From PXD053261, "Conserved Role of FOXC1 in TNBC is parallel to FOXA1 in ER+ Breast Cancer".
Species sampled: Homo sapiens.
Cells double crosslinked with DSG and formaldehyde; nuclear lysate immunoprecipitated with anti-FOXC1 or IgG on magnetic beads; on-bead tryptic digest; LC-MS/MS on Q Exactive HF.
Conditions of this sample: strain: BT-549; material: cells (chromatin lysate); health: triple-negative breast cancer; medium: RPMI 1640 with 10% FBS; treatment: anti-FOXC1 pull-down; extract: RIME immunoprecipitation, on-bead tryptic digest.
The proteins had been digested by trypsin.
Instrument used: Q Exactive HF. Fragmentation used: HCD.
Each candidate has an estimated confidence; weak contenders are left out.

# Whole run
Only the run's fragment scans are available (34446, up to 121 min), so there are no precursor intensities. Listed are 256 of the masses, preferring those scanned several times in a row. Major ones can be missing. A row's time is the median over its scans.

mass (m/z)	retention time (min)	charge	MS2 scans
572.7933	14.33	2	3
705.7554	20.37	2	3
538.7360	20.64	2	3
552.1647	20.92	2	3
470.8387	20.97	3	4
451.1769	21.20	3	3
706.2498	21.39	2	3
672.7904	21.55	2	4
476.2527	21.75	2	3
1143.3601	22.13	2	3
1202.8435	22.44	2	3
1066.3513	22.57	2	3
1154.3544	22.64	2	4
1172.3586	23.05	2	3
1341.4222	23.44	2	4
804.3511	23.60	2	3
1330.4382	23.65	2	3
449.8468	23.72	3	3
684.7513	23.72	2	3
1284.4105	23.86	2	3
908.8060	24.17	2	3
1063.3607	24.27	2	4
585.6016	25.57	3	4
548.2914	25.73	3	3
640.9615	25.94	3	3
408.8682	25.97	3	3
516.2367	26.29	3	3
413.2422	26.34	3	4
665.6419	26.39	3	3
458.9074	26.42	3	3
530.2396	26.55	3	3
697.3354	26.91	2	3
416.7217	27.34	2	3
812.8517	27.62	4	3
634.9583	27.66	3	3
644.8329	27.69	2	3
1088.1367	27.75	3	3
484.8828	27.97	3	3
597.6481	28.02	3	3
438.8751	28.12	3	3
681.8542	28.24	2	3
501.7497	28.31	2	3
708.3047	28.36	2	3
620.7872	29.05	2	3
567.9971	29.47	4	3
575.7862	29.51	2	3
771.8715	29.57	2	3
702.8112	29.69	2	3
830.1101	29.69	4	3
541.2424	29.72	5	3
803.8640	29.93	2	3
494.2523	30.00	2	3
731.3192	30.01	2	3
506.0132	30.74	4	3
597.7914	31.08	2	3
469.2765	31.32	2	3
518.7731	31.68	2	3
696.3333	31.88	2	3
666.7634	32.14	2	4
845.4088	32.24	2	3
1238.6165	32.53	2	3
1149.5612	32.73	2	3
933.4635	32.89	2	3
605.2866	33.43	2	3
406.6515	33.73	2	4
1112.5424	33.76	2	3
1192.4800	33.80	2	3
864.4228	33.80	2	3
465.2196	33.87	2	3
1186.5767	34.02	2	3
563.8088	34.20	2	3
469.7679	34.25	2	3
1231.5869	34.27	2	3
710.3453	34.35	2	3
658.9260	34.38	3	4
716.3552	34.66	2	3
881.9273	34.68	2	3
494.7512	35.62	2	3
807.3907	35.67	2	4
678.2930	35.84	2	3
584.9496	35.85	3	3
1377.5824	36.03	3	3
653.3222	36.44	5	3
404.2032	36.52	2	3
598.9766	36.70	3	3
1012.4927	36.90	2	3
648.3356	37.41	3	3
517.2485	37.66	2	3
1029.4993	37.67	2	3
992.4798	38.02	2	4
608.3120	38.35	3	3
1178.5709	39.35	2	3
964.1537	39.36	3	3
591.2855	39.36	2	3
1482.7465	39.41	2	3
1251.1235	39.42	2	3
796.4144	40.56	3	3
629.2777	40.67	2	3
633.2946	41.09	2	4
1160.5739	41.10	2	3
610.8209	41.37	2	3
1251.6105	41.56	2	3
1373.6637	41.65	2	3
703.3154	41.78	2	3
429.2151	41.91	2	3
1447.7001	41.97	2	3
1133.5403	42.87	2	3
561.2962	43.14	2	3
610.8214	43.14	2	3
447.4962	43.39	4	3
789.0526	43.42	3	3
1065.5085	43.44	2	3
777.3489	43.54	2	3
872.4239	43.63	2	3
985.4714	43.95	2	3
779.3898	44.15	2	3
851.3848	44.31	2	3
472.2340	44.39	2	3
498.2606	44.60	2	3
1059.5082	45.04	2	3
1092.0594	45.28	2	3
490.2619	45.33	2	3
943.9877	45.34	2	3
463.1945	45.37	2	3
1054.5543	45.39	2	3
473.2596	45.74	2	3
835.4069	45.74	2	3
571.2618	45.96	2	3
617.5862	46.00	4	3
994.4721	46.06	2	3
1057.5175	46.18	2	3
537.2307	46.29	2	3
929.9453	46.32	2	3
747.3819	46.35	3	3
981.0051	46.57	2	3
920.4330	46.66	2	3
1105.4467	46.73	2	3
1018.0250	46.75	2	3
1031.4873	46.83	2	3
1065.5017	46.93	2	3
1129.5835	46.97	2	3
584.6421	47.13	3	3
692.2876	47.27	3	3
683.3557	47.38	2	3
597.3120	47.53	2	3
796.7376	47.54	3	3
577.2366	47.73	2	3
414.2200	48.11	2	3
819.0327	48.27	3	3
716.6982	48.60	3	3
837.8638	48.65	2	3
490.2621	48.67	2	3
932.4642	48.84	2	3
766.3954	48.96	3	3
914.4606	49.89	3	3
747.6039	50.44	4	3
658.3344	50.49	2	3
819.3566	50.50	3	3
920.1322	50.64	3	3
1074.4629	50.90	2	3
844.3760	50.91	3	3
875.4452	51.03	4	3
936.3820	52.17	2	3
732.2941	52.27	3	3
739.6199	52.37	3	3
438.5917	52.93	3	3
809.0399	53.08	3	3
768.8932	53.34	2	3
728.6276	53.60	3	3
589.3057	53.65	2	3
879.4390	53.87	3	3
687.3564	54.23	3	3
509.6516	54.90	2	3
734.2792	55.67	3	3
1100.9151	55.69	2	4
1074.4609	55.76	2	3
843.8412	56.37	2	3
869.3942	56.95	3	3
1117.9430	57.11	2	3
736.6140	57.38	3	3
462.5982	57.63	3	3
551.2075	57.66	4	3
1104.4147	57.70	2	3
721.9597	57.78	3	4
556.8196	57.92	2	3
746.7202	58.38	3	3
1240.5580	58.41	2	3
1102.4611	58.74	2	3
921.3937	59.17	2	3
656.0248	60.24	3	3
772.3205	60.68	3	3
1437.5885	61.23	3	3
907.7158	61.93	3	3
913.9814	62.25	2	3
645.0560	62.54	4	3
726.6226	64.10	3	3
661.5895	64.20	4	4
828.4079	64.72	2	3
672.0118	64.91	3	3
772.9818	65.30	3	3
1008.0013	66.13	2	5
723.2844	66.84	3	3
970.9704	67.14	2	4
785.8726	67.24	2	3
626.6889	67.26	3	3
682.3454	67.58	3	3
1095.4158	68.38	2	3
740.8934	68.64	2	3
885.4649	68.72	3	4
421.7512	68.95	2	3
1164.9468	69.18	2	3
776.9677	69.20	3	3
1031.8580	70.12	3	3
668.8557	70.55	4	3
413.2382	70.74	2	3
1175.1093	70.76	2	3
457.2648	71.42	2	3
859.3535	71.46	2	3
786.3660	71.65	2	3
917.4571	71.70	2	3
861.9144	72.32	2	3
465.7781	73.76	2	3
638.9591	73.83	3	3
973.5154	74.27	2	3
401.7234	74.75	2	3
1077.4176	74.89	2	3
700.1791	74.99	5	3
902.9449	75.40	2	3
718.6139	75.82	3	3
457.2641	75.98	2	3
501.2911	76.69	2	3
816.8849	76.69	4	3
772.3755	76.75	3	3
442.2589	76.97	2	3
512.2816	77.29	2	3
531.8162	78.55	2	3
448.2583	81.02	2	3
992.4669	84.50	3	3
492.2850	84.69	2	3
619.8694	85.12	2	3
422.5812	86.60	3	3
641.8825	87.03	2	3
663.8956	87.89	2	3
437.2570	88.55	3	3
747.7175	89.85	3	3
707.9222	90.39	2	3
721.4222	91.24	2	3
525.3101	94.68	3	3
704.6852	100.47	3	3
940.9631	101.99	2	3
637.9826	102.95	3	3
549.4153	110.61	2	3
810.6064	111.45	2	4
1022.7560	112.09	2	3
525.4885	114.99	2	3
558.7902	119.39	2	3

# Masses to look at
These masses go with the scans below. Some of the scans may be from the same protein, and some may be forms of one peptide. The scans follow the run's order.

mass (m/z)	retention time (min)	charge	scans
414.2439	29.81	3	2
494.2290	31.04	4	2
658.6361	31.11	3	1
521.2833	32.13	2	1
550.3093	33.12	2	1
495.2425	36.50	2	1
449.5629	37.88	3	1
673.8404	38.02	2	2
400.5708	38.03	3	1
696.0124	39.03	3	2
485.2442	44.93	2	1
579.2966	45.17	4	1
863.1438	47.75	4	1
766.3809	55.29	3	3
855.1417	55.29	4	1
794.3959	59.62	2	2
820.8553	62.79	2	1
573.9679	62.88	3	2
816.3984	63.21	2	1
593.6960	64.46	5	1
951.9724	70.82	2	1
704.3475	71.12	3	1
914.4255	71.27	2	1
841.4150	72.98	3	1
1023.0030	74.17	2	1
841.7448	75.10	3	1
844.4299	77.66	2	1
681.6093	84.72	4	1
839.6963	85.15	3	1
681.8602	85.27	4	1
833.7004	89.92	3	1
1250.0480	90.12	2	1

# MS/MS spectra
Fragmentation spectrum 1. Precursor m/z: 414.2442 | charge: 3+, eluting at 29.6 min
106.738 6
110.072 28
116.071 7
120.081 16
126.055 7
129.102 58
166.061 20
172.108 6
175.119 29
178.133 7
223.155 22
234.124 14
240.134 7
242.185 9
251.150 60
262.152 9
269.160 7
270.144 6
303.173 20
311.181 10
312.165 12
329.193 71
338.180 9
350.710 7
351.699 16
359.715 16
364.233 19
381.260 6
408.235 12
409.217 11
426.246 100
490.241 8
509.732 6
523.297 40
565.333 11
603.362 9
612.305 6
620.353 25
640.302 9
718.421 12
Fragment matches:
H immonium: 110.072
y1: 175.119
a2: 223.155
int LK: 242.185
b2: 251.150
y5++: 262.152
y3-H2O: 311.181
y3-NH3: 312.165
y3: 329.193
b6-H2O++: 350.710
b6++: 359.715
b3: 364.233
b7++: 408.235
y4-NH3: 409.217
y4: 426.246
y5: 523.297
b5-H2O: 603.362
y6: 620.353
b6: 718.421
Sequence: LHLKEPPPPGR (prob. 99%)

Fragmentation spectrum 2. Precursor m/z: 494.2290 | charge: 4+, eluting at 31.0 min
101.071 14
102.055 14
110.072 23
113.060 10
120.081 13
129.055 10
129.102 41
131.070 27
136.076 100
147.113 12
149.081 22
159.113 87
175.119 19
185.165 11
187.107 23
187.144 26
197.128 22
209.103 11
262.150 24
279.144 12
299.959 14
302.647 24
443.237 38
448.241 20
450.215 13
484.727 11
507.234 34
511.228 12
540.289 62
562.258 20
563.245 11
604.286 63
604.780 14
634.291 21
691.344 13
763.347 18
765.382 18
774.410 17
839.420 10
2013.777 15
Fragment matches:
Q immonium: 101.071
E immonium: 102.055
H immonium: 110.072
Y immonium: 136.076
a2: 159.113
y1: 175.119
b2: 187.107
y6++: 302.647
y5-CH4SO: 443.237
y4: 450.215
y5: 507.234
y6-CH4SO: 540.289
y6: 604.286
int PAHAEQ: 634.291
Sequence: SVYSHPAHAEQYPGGM(ox)AR (prob. 90%)

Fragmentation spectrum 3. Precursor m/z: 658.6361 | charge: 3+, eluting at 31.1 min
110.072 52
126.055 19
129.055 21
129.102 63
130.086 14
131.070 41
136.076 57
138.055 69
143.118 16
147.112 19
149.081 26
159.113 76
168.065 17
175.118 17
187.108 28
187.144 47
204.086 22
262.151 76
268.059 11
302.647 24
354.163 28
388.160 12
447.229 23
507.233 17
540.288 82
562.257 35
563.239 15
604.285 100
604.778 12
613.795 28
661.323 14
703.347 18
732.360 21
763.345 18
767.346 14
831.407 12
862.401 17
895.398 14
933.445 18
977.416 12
The same neutral mass as scan 2, at another charge and at about the same time. The peaks in common include scan 2's b2, y1, y5, y6 and y6++.
Fragment matches:
H immonium: 110.072
Y immonium: 136.076
a2: 159.113
y1: 175.118
b2: 187.108
y6++: 302.647
int YSH: 388.160
y5: 507.233
y6-CH4SO: 540.288
y6: 604.285
y7-CH4SO: 703.347
y7: 767.346
y8-CH4SO: 831.407
y8: 895.398
Sequence: SVYSHPAHAEQYPGGM(ox)AR (prob. 85%)

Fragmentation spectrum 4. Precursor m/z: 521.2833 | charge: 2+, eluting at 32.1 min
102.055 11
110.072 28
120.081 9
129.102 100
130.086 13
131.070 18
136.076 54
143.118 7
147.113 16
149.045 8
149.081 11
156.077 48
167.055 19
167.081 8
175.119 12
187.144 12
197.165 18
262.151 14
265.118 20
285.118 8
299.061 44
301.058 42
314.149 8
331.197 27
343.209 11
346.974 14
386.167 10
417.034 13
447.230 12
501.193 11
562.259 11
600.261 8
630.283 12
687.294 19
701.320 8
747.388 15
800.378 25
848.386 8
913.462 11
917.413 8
Fragment matches:
E immonium: 102.055
H immonium: 110.072
y1: 156.077
y2: 285.118
y3: 386.167
y4: 501.193
y5: 600.261
y6: 687.294
y7: 800.378
y8: 913.462
Sequence: KLISVDTEH (prob. 99%)

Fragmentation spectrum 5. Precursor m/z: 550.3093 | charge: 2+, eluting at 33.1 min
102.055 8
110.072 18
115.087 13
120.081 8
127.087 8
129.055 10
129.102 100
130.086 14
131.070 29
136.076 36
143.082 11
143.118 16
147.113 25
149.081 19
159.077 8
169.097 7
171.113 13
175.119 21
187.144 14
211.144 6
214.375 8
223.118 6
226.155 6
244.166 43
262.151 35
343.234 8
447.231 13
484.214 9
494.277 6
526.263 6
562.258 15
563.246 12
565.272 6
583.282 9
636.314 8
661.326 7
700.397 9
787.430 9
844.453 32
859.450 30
Fragment matches:
a2: 115.087
y1-H2O: 129.102
y1-NH3: 130.086
b2: 143.082
y1: 147.113
y2-H2O: 226.155
y2: 244.166
y3: 343.234
b7-H2O: 526.263
y8: 700.397
y9: 787.430
y10: 844.453
Sequence: AALGSGSAAAVPK (prob. 99%)

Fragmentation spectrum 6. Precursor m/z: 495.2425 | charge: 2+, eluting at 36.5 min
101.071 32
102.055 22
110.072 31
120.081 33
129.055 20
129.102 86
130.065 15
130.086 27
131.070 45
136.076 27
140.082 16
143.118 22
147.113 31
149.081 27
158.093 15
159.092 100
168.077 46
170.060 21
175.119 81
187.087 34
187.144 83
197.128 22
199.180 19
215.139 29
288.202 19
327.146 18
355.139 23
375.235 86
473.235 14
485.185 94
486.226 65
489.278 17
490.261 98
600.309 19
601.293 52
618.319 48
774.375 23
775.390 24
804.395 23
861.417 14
Fragment matches:
a1: 101.071
a2: 158.093
W immonium: 159.092
b2-H2O: 168.077
y1: 175.119
y2: 288.202
b3-NH3: 355.139
y3: 375.235
y4-NH3: 473.235
y4: 490.261
y5-H2O: 600.309
y5-NH3: 601.293
y5: 618.319
y6: 804.395
y7: 861.417
Sequence: QGWQN(deam)SIR (prob. 98%)

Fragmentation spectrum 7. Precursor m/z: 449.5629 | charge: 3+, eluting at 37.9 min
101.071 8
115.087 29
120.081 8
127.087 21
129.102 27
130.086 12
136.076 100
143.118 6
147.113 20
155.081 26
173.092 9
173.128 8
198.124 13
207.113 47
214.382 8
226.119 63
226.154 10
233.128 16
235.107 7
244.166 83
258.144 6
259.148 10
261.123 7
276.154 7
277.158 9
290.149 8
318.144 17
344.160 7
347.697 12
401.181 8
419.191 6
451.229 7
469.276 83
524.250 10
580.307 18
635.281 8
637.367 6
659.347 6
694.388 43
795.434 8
Fragment matches:
Q immonium: 101.071
int GP-CO: 127.087
y1-H2O: 129.102
y1-NH3: 130.086
Y immonium: 136.076
y1: 147.113
int GP: 155.081
int PQ-CO: 198.124
a2: 207.113
int PQ: 226.119
y2-H2O: 226.154
int PY-CO: 233.128
b2: 235.107
y2: 244.166
int PY: 261.123
int YGP: 318.144
y6++: 347.697
int GPYT: 419.191
int PQPQ: 451.229
y4: 469.276
y5-NH3: 580.307
b6-H2O: 635.281
y6: 694.388
y7: 795.434
Sequence: AYGPYTPQPQPK (prob. 99%)

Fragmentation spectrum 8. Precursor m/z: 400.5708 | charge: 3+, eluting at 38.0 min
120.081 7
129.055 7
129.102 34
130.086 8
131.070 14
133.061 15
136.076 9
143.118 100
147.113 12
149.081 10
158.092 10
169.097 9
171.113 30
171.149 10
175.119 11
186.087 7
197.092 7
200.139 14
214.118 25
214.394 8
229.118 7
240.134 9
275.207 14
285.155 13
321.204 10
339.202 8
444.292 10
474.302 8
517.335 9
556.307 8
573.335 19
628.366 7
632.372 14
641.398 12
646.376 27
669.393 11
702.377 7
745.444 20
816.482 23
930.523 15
Fragment matches:
a2: 143.118
y1-NH3: 158.092
b2: 171.113
y1: 175.119
int AAA: 214.118
int AAAA: 285.155
b7: 556.307
Sequence: VAAAAATEARLR (prob. 80%) / APAVIRKAMDK (prob. 5%)
Another sequence also explains some of the peaks.

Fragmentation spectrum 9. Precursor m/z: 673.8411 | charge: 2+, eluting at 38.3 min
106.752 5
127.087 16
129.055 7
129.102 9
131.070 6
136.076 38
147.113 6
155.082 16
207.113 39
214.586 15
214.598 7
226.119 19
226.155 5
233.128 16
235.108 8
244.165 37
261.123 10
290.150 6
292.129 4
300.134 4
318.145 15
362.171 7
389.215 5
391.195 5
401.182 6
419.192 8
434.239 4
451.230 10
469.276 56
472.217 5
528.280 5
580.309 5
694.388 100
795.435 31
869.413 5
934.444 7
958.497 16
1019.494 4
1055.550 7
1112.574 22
Same neutral mass as scan 7, in a different charge state and at about the same time. Shared peaks include scan 7's b2, y1, y2, y4, y6 and y7.
Fragment matches:
int GP-CO: 127.087
y1-H2O: 129.102
Y immonium: 136.076
y1: 147.113
int GP: 155.082
a2: 207.113
int PQ: 226.119
y2-H2O: 226.155
int PY-CO: 233.128
b2: 235.108
y2: 244.165
int PY: 261.123
b3: 292.129
int YGP: 318.145
int PYT: 362.171
y7-H2O++: 389.215
int GPYT: 419.192
int PQPQ: 451.230
y4: 469.276
y9++: 528.280
y5-NH3: 580.309
y6: 694.388
y7: 795.435
y8: 958.497
y9: 1055.550
y10: 1112.574
Sequence: AYGPYTPQPQPK (prob. 99%)

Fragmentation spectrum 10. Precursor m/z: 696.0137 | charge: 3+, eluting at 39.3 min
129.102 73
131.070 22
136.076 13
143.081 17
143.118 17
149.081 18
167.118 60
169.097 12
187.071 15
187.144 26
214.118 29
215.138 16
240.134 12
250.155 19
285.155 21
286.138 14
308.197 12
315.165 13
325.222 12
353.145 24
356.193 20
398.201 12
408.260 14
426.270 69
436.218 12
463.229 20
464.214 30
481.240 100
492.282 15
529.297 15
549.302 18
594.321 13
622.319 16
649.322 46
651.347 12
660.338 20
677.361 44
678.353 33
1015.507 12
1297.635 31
Fragment matches:
Y immonium: 136.076
b2: 143.081
b3: 214.118
b4: 285.155
b5: 356.193
y11++: 649.322
y8: 1015.507
y11: 1297.635
Sequence: AAAAAAAAGYPGQQQNFHSVR (prob. 90%)

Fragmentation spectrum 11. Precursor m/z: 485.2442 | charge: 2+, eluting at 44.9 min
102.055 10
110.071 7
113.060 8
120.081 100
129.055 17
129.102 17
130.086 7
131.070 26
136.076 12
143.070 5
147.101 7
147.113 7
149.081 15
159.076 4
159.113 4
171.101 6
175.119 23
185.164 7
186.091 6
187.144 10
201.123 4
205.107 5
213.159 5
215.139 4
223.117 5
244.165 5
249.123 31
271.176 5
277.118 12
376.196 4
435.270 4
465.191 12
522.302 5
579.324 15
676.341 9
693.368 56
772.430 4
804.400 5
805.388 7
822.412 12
Fragment matches:
E immonium: 102.055
F immonium: 120.081
y1: 175.119
a2: 249.123
y2-NH3: 271.176
b2: 277.118
y3: 435.270
y4: 522.302
y5: 579.324
y6-NH3: 676.341
y6: 693.368
y7-H2O: 804.400
y7-NH3: 805.388
y7: 822.412
Sequence: FENGSFLR (prob. 99%)

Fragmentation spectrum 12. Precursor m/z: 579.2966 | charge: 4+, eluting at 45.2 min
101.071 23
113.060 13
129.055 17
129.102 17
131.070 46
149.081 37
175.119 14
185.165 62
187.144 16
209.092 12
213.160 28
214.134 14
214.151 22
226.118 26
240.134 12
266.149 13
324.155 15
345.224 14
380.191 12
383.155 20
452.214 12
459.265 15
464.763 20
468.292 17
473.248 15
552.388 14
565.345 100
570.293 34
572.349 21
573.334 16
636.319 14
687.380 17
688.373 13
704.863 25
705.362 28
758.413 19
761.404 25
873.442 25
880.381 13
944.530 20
Fragment matches:
a1: 101.071
y1: 175.119
b2-NH3: 209.092
b2: 226.118
int PPA: 266.149
int PPE: 324.155
int PGPQ: 380.191
int PPEQ: 452.214
y4: 468.292
b5-H2O: 473.248
y5: 565.345
y9: 944.530
Sequence: QPPPAPPEQADGNAPGPQPPPVR (prob. 60%)

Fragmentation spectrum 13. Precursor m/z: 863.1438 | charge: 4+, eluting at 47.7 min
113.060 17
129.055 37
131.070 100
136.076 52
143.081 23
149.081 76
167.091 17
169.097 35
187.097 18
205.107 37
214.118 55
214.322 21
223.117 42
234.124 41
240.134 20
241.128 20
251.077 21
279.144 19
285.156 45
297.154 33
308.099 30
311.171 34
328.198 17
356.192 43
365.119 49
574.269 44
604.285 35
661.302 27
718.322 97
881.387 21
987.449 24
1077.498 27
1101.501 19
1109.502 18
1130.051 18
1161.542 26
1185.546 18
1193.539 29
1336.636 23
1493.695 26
Fragment matches:
Y immonium: 136.076
b2: 143.081
b3: 214.118
b4: 285.156
a5: 328.198
b5: 356.192
y6: 604.285
y18++: 987.449
y20++: 1101.501
b24++: 1109.502
y22++: 1185.546
y13-CH4SO: 1336.636
Sequence: AAAAAAGGGYTAM(ox)PAPMSVYSHPAHAEQYPGGM(ox)AR (prob. 50%) / AAAAAAGGGYTAMPAPM(ox)SVYSHPAHAEQYPGGM(ox)AR (prob. 35%)
Too few site-determining ions to place the modification firmly.

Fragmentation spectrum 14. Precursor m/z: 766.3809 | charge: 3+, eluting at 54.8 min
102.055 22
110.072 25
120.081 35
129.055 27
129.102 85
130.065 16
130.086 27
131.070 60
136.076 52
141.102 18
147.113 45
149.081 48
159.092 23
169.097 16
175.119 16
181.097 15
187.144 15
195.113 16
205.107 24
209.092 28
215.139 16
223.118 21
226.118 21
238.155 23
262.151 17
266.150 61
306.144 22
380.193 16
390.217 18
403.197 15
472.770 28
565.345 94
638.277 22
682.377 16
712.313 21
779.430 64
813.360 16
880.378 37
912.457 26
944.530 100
Fragment matches:
E immonium: 102.055
y1: 175.119
a2: 181.097
b2: 209.092
int APG: 226.118
int PPA: 266.150
b3: 306.144
int PGPQ: 380.193
b4: 403.197
y9++: 472.770
y5: 565.345
int PPEQAD: 638.277
y18++: 912.457
y9: 944.530
Sequence: (pyro)-QPPPAPPEQADGNAPGPQPPPVR (prob. 90%)

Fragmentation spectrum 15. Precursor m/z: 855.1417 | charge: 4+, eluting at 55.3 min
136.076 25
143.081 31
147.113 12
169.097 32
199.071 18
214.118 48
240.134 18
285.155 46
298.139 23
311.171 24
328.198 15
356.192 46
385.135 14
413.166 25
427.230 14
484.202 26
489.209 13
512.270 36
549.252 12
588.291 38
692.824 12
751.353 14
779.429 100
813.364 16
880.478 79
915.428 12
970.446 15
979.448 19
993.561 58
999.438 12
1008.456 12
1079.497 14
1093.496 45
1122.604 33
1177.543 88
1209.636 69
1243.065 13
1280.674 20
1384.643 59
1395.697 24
Fragment matches:
Y immonium: 136.076
b2: 143.081
int PA: 169.097
b3: 214.118
b4: 285.155
a5: 328.198
b5: 356.192
b6: 427.230
y6: 588.291
y13++: 692.824
y7: 751.353
b12-H2O: 915.428
y18-H2O++: 970.446
y18++: 979.448
y9: 1008.456
y10: 1079.497
y20++: 1093.496
y22++: 1177.543
y23++: 1243.065
y13: 1384.643
Sequence: AAAAAAGGGYTAMPAPMSVYSHPAHAEQYPGGMAR (prob. 90%)

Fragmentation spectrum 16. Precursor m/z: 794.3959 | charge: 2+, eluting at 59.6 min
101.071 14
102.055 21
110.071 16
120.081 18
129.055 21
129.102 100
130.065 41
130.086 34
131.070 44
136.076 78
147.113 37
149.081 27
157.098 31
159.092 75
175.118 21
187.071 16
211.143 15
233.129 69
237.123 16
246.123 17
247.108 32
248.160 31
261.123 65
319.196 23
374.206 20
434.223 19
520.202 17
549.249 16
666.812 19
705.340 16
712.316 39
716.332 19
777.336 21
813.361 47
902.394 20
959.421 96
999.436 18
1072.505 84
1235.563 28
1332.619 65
Fragment matches:
Q immonium: 101.071
E immonium: 102.055
a2: 129.102
Y immonium: 136.076
b2: 157.098
y1: 175.118
int PYL: 374.206
y11++: 666.812
y5: 716.332
y7: 902.394
y8: 959.421
y9: 1072.505
y10: 1235.563
y11: 1332.619
Sequence: GVVPYLGGEQSYYR (prob. 99%)

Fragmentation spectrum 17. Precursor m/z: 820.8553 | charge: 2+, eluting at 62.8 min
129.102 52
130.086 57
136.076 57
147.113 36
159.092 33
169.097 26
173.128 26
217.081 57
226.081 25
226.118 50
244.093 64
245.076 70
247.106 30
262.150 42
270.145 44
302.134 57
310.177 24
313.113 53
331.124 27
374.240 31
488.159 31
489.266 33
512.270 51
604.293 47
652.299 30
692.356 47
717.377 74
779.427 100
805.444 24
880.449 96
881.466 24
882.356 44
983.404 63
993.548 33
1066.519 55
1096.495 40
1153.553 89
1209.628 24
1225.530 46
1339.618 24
Fragment matches:
y1-H2O: 129.102
y1-NH3: 130.086
Y immonium: 136.076
y1: 147.113
W immonium: 159.092
a2: 217.081
int EN-H2O: 226.081
int EN: 244.093
b2: 245.076
a3: 331.124
y3: 374.240
b4: 488.159
y4: 489.266
y5: 604.293
y6: 717.377
y8: 1066.519
y9: 1153.553
Sequence: DENESWYLDDNIK (prob. 99%)

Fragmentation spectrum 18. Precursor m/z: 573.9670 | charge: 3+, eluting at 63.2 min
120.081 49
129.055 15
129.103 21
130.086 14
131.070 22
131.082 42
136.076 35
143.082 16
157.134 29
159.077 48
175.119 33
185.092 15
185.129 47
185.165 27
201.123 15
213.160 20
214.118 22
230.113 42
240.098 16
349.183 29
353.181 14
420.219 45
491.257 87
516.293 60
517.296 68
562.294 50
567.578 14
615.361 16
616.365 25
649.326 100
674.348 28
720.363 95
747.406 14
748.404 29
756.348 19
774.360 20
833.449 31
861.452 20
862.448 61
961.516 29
Fragment matches:
a2: 131.082
int AA: 143.082
int LA-CO: 157.134
b2: 159.077
y1: 175.119
int LA: 185.129
int LS: 201.123
int AAA: 214.118
b3: 230.113
y3: 349.183
y4: 420.219
y5: 491.257
y6: 562.294
y7: 649.326
y8: 720.363
b9-H2O: 756.348
b9: 774.360
y9: 833.449
Sequence: SAAAELSSGLLASAAASSR (prob. 99%)

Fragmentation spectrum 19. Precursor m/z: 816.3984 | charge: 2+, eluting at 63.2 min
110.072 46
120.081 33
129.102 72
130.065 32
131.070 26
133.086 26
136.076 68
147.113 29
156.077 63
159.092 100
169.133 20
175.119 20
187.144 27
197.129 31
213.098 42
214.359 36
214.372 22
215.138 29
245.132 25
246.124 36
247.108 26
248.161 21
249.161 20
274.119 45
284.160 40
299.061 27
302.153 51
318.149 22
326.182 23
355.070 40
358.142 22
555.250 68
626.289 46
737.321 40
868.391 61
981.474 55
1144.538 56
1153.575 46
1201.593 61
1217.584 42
Fragment matches:
H immonium: 110.072
Y immonium: 136.076
y1: 156.077
W immonium: 159.092
a2: 187.144
b2-H2O: 197.129
y2: 213.098
b2: 215.138
int SW-CO: 246.124
int SW: 274.119
b3-H2O: 284.160
y3: 326.182
y6: 555.250
y7: 626.289
y8-NH3: 737.321
y9: 868.391
y10: 981.474
y11: 1144.538
Sequence: LTSWYLNQAGGDLGH (prob. 99%)

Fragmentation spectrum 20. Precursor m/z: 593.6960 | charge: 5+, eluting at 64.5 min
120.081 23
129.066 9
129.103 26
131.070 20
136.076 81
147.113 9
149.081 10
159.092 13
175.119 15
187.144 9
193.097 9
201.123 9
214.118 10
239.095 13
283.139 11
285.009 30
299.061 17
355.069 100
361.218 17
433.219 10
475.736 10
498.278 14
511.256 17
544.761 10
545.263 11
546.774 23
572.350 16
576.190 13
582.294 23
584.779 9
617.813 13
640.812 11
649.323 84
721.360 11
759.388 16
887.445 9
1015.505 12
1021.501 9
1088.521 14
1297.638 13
Relative to scan 10, this peptide measures about 878.42 Da heavier. The peaks in common include scan 10's y8, y11 and y11++. Shifted by that mass: scan 10's b2 to 1021.501 (b12 here).
Fragment matches:
F immonium: 120.081
b2: 129.066
Y immonium: 136.076
y1: 175.119
int AAA: 214.118
int PGQ: 283.139
y3: 361.218
y11+++: 433.219
b11++: 475.736
y4: 498.278
b12++: 511.256
b13++: 546.774
b14++: 582.294
b15++: 617.813
y11-NH3++: 640.812
y11++: 649.323
b8: 721.360
y6: 759.388
y7: 887.445
y8: 1015.505
b12: 1021.501
y11: 1297.638
Sequence: AGGDLGHLASAAAAAAAAGYPGQQQNFHSVR (prob. 90%)

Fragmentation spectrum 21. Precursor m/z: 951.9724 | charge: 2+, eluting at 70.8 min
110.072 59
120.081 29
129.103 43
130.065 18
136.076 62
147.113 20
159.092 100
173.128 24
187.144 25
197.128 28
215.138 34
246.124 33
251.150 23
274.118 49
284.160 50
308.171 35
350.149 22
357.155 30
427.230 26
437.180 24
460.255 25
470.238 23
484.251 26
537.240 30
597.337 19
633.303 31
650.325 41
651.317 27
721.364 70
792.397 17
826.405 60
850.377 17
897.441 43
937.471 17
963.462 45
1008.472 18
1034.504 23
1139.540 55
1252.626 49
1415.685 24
Compared with scan 19, the neutral mass is about 271.15 Da heavier. The peaks in common include scan 19's b2. Shifted by that mass: scan 19's y1 to 427.230 (y4 here), y2 to 484.251 (y5 here), y3 to 597.337 (y6 here), y6 to 826.405 (y9 here), y7 to 897.441 (y10 here).
Fragment matches:
H immonium: 110.072
Y immonium: 136.076
W immonium: 159.092
a2: 187.144
b2-H2O: 197.128
b2: 215.138
int SW-CO: 246.124
int HL: 251.150
int SW: 274.118
b3-H2O: 284.160
int LGH: 308.171
int WY: 350.149
y4: 427.230
int SWY: 437.180
b4-H2O: 470.238
y5: 484.251
y6: 597.337
b5-H2O: 633.303
b5: 651.317
y9: 826.405
y10: 897.441
y11-NH3: 1008.472
y12: 1139.540
y13: 1252.626
y14: 1415.685
Sequence: LTSWYLNQAGGDLGHLAS (prob. 99%)

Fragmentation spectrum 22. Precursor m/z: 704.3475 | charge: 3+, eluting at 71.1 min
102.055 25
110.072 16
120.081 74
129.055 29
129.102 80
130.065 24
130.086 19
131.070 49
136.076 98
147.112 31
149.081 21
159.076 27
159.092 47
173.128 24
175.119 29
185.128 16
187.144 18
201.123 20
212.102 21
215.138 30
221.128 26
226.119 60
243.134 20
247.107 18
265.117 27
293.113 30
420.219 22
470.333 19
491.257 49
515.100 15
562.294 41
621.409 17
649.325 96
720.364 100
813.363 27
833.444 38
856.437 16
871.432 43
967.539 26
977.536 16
Fragment matches:
y1: 175.119
y4: 420.219
y5: 491.257
y6: 562.294
y7: 649.325
y8: 720.364
y9: 833.444
y19++: 871.432
Sequence: GSPQSAAAELSSGLLASAAASSR with a sodium ion in place of a proton (+21.982 Da) (unlocalised) (prob. 40%)

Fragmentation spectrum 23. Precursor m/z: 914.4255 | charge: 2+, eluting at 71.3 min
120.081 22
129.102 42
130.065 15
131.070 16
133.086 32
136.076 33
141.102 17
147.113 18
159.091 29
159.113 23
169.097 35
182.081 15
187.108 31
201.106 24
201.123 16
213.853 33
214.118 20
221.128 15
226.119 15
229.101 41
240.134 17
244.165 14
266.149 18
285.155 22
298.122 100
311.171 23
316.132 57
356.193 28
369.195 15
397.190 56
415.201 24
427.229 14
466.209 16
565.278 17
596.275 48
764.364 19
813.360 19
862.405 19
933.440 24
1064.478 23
Relative to scan 15, this peptide measures about 1589.70 Da lighter. The peaks in common include that scan's b3, b4, b5 and b6.
Fragment matches:
Y immonium: 136.076
y1: 182.081
b3: 214.118
int PAP: 266.149
b4: 285.155
int PMS-H2O: 298.122
int PMS: 316.132
b5: 356.193
int MPAP: 397.190
int PMSV: 415.201
b6: 427.229
y5: 596.275
y7: 764.364
b11: 862.405
b12: 933.440
b13: 1064.478
Sequence: AAAAAAGGGYTAMPAPMSVY (prob. 90%)

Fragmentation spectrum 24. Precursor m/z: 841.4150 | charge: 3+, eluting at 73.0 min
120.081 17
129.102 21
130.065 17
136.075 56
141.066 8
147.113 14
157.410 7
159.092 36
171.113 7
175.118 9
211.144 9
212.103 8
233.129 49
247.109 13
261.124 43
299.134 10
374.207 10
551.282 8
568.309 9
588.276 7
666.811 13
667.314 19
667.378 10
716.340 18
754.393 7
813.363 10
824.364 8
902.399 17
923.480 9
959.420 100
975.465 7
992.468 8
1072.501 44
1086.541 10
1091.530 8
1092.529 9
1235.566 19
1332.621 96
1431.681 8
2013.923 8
Relative to scan 16, the neutral mass is about 934.45 Da heavier. Recurring here: that scan's y1, y5, y7, y8, y9, y10, y11 and y11++. Shifted by that mass: scan 16's b2 to 1091.530 (b11 here).
Fragment matches:
Y immonium: 136.075
int LG: 171.113
y1: 175.118
int PN: 212.103
int PY-CO: 233.129
int PY: 261.124
int SPN: 299.134
int PYL: 374.207
int PNSLGV: 568.309
y4: 588.276
y11++: 666.811
y11++ M+1: 667.314
y5: 716.340
y7: 902.399
y8: 959.420
b10: 992.468
y9: 1072.501
b11: 1091.530
b11 M+1: 1092.529
y10: 1235.566
y11: 1332.621
y12: 1431.681
Sequence: YSVSSPNSLGVVPYLGGEQSYYR (prob. 90%)

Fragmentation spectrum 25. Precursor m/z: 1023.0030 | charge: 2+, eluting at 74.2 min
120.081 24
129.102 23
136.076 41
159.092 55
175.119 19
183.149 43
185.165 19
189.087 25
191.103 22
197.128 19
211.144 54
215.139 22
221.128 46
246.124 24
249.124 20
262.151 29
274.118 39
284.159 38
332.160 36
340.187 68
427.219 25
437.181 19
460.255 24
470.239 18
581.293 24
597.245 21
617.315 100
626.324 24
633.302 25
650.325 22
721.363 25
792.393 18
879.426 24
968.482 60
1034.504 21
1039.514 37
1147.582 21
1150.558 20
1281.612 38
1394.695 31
Compared with scan 21, this peptide measures about 142.06 Da heavier. Shared peaks include scan 21's b2. Moved by the same mass: scan 21's y5 to 626.324 (y7 here), y9 to 968.482 (y11 here), y10 to 1039.514 (y12 here), y12 to 1281.612 (y14 here), y13 to 1394.695 (y15 here).
Fragment matches:
Y immonium: 136.076
W immonium: 159.092
b2-H2O: 197.128
b2: 215.139
b3-H2O: 284.159
int SWY: 437.181
b4-H2O: 470.239
y7: 626.324
b5-H2O: 633.302
y11: 968.482
y12: 1039.514
y13-NH3: 1150.558
y14: 1281.612
y15: 1394.695
Sequence: LTSWYLNQAGGDLGHLASAA (prob. 90%)

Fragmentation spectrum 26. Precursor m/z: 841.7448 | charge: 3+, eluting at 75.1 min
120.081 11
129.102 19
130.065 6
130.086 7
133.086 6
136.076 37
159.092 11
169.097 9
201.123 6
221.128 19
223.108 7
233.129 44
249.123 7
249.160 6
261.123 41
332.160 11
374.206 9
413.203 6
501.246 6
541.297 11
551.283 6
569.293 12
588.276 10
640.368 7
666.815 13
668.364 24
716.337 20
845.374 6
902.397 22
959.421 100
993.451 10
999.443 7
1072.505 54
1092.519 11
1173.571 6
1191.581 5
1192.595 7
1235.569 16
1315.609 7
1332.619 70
Relative to scan 24, this peptide measures about 0.99 Da heavier. Shared peaks include that scan's y4, y5, y7, y8, y9, y10, y11 and y11++. Shifted by that mass: scan 24's b10 to 993.451, b11 to 1092.519.
Fragment matches:
Y immonium: 136.076
int SL: 201.123
a2: 223.108
int PY-CO: 233.129
int PY: 261.123
b3-H2O: 332.160
int PYL: 374.206
int PN(deam)SL: 413.203
y3: 501.246
int PN(deam)SLGV: 569.293
y4: 588.276
y11++: 666.815
y5: 716.337
y6: 845.374
y7: 902.397
y8: 959.421
b10: 993.451
y9: 1072.505
b11: 1092.519
b12-H2O: 1173.571
b12: 1191.581
y10: 1235.569
y11: 1332.619
Sequence: YSVSSPN(deam)SLGVVPYLGGEQSYYR (prob. 85%)

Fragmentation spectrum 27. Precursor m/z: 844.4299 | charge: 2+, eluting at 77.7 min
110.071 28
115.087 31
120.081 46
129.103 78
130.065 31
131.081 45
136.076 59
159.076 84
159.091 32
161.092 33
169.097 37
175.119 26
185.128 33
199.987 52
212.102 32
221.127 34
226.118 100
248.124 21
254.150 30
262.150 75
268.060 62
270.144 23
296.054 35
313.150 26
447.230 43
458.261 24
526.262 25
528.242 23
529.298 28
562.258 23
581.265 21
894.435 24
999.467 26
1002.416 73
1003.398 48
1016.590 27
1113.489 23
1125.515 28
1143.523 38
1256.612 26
Fragment matches:
y2: 161.092
y3: 248.124
b6: 528.242
b7-H2O: 581.265
b10-H2O: 894.435
b11: 999.467
b13-H2O: 1125.515
b13: 1143.523
b14: 1256.612
Sequence: GSPQSAAAELSSGLLASAA (prob. 90%)

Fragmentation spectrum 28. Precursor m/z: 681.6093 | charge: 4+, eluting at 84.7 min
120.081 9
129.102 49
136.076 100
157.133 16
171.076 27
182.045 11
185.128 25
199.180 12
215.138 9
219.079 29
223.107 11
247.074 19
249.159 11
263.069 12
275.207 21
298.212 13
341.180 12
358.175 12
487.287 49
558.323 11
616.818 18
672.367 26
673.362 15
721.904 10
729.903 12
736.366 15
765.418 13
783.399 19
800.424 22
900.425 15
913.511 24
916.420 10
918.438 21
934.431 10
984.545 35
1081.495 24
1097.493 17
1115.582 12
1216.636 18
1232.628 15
Fragment matches:
y1-H2O: 129.102
Y immonium: 136.076
int IA-CO: 157.133
int IA: 185.128
int IT: 215.138
a2: 219.079
b2: 247.074
y2: 275.207
int IAL: 298.212
int PDK: 341.180
int PPY: 358.175
y4: 487.287
y5: 558.323
y11++: 616.818
y6: 672.367
y12++: 673.362
y13++: 729.903
y14++: 765.418
y7-NH3: 783.399
y7: 800.424
b8-H2O: 900.425
y8: 913.511
b8: 918.438
y9: 984.545
b9: 1081.495
y11: 1232.628
Sequence: DMVKPPYSYIALITM(ox)AIQNAPDKK (prob. 95%)

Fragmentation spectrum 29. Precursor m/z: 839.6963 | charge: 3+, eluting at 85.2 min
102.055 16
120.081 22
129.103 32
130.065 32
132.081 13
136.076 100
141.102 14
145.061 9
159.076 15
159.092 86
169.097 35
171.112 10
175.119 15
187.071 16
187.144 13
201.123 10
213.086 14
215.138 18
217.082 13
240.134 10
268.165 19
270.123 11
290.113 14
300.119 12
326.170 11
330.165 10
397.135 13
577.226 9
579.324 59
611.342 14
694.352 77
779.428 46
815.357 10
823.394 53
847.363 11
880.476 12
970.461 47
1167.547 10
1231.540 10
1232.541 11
Fragment matches:
E immonium: 102.055
F immonium: 120.081
Y immonium: 136.076
b2: 145.061
W immonium: 159.092
y1: 175.119
int TL-CO: 187.144
int DP: 213.086
int TL: 215.138
b3-H2O: 290.113
int PDS: 300.119
int LDP: 326.170
int TLD: 330.165
int PDSYN: 577.226
y5: 579.324
y6: 694.352
y14-CH4SO++: 815.357
y7: 823.394
y14++: 847.363
y8: 970.461
y10-CH4SO: 1167.547
y10: 1231.540
y10 M+1: 1232.541
Sequence: GSYWTLDPDSYNM(ox)FEN(deam)GSFLR isolated at M+1 (prob. 30%)

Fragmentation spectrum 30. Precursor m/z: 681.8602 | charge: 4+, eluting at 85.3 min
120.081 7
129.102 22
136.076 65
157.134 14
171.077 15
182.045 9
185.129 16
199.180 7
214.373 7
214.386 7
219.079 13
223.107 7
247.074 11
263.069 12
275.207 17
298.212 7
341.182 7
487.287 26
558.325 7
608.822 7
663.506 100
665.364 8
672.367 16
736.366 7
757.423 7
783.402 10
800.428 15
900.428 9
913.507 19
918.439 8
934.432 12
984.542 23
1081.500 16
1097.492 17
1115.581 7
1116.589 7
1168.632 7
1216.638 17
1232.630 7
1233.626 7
Fragment matches:
y1-H2O: 129.102
Y immonium: 136.076
int IA-CO: 157.134
int IA: 185.129
b2: 263.069
y2: 275.207
int IAL: 298.212
int PDK: 341.182
y4: 487.287
y5: 558.325
y11++: 608.822
y12++: 665.364
y6: 672.367
y14++: 757.423
y7-NH3: 783.402
y7: 800.428
y8: 913.507
b8: 934.432
y9: 984.542
b9: 1097.492
y10: 1115.581
y10 M+1: 1116.589
y11: 1216.638
Sequence: DM(ox)VKPPYSYIALITMAIQNAPDKK isolated at M+1 (prob. 90%)

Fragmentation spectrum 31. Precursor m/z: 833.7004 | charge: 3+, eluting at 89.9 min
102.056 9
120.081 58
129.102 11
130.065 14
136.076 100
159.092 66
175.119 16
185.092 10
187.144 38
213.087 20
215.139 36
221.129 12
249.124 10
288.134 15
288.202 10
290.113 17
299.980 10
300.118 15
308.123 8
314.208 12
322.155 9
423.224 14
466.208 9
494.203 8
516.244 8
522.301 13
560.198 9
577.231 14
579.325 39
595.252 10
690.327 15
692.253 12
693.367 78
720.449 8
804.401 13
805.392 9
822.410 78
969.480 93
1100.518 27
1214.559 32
Compared with scan 11, the neutral mass is about 1529.61 Da heavier. Recurring here: that scan's y1, y4, y5, y6 and y7.
Fragment matches:
E immonium: 102.056
F immonium: 120.081
Y immonium: 136.076
W immonium: 159.092
y1: 175.119
int DP-CO: 185.092
int TL-CO: 187.144
int DP: 213.087
int TL: 215.139
int WT: 288.134
y2: 288.202
b3-H2O: 290.113
int PDS: 300.118
b3: 308.123
a4: 466.208
b4: 494.203
int WTLD: 516.244
y4: 522.301
y5: 579.325
b5: 595.252
b6-H2O: 690.327
y6: 693.367
y7-H2O: 804.401
y7: 822.410
y8: 969.480
y9: 1100.518
y10: 1214.559
Sequence: GSYWTLDPDSYNMFENGSFLR (prob. 99%)

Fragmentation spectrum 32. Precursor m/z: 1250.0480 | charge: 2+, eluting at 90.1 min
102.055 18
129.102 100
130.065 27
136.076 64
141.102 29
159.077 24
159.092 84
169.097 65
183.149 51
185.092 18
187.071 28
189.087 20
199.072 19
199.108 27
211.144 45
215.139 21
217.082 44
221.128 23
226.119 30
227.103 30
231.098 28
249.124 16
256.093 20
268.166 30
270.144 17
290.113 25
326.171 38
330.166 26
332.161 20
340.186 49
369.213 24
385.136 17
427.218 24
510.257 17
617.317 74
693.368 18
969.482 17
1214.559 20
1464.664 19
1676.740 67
Same neutral mass as scan 31, in a different charge state and at about the same time. Recurring here: scan 31's y6, y8 and y10.
Fragment matches:
E immonium: 102.055
Y immonium: 136.076
W immonium: 159.092
b3-H2O: 290.113
int LDP: 326.171
int TLD: 330.166
int TLDP: 427.218
y6: 693.368
y8: 969.482
y10: 1214.559
y12: 1464.664
y14: 1676.740
Sequence: GSYWTLDPDSYNMFENGSFLR (prob. 90%)

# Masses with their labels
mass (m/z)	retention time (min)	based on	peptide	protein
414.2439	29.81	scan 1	LHLKEPPPPGR	FOXC1
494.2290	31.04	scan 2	SVYSHPAHAEQYPGGM(ox)AR	FOXC1
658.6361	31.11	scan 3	SVYSHPAHAEQYPGGM(ox)AR	FOXC1
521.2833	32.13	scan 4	KLISVDTEH	CP
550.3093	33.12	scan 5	AALGSGSAAAVPK	FOXC1
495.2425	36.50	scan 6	QGWQN(deam)SIR	FOXC1 (or a close relative)
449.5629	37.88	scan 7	AYGPYTPQPQPK	FOXC1
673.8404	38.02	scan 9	AYGPYTPQPQPK	FOXC1
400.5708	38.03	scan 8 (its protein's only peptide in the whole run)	VAAAAATEARLR (uncertain)	ATRN, if the peptide is right (rests on one peptide)
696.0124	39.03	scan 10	AAAAAAAAGYPGQQQNFHSVR	FOXC1
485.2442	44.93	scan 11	FENGSFLR	FOXC1 (or a close relative)
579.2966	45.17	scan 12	QPPPAPPEQADGNAPGPQPPPVR (uncertain)	FOXC1, if the peptide is right
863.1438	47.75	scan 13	AAAAAAGGGYTAM(ox)PAPMSVYSHPAHAEQYPGGM(ox)AR (site uncertain)	FOXC1
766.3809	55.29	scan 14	(pyro)-QPPPAPPEQADGNAPGPQPPPVR	FOXC1
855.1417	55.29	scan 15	AAAAAAGGGYTAMPAPMSVYSHPAHAEQYPGGMAR	FOXC1
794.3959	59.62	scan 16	GVVPYLGGEQSYYR	FOXC1
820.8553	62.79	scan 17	DENESWYLDDNIK	CP
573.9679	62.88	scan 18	SAAAELSSGLLASAAASSR	FOXC1
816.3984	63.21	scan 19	LTSWYLNQAGGDLGH	FOXC1
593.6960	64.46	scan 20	AGGDLGHLASAAAAAAAAGYPGQQQNFHSVR	FOXC1
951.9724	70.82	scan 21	LTSWYLNQAGGDLGHLAS	FOXC1
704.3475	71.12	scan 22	GSPQSAAAELSSGLLASAAASSR with a sodium ion in place of a proton (+21.982 Da) (unlocalised) (only a guess)	FOXC1, if the peptide is right
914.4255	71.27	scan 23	AAAAAAGGGYTAMPAPMSVY	FOXC1
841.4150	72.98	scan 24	YSVSSPNSLGVVPYLGGEQSYYR	FOXC1
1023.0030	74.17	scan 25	LTSWYLNQAGGDLGHLASAA	FOXC1
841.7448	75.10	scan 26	YSVSSPN(deam)SLGVVPYLGGEQSYYR	FOXC1
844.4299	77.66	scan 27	GSPQSAAAELSSGLLASAA	FOXC1
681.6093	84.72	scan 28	DMVKPPYSYIALITM(ox)AIQNAPDKK	FOXC1
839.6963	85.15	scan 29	GSYWTLDPDSYNM(ox)FEN(deam)GSFLR isolated at M+1 (only a guess)	FOXC1 (or a close relative), if the peptide is right
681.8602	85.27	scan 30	DM(ox)VKPPYSYIALITMAIQNAPDKK isolated at M+1	FOXC1
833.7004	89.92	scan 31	GSYWTLDPDSYNMFENGSFLR	FOXC1 (or a close relative)
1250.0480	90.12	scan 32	GSYWTLDPDSYNMFENGSFLR	FOXC1 (or a close relative)

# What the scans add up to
- Scans 1, 2, 3, 5, 6, 7, 9, 10, 11, 13, 14, 15, 16, 18, 19, 20, 21, 23, 24, 25, 26, 27, 28, 30, 31 and 32: 20 peptides of Forkhead box protein C1 (FOXC1, Q12948). These scans cover residues 5-98, 120-127, 149-169, 189-222, 244-256, 319-341 and 470-508 of its 553 residues. 3 of the peptides could also come from a close relative. Scans 12, 22 and 29 may belong here too.
- Scans 4 and 17: 2 peptides of Ceruloplasmin (CP, P00450). These scans cover residues 43-51 and 924-936 of its 1065 residues.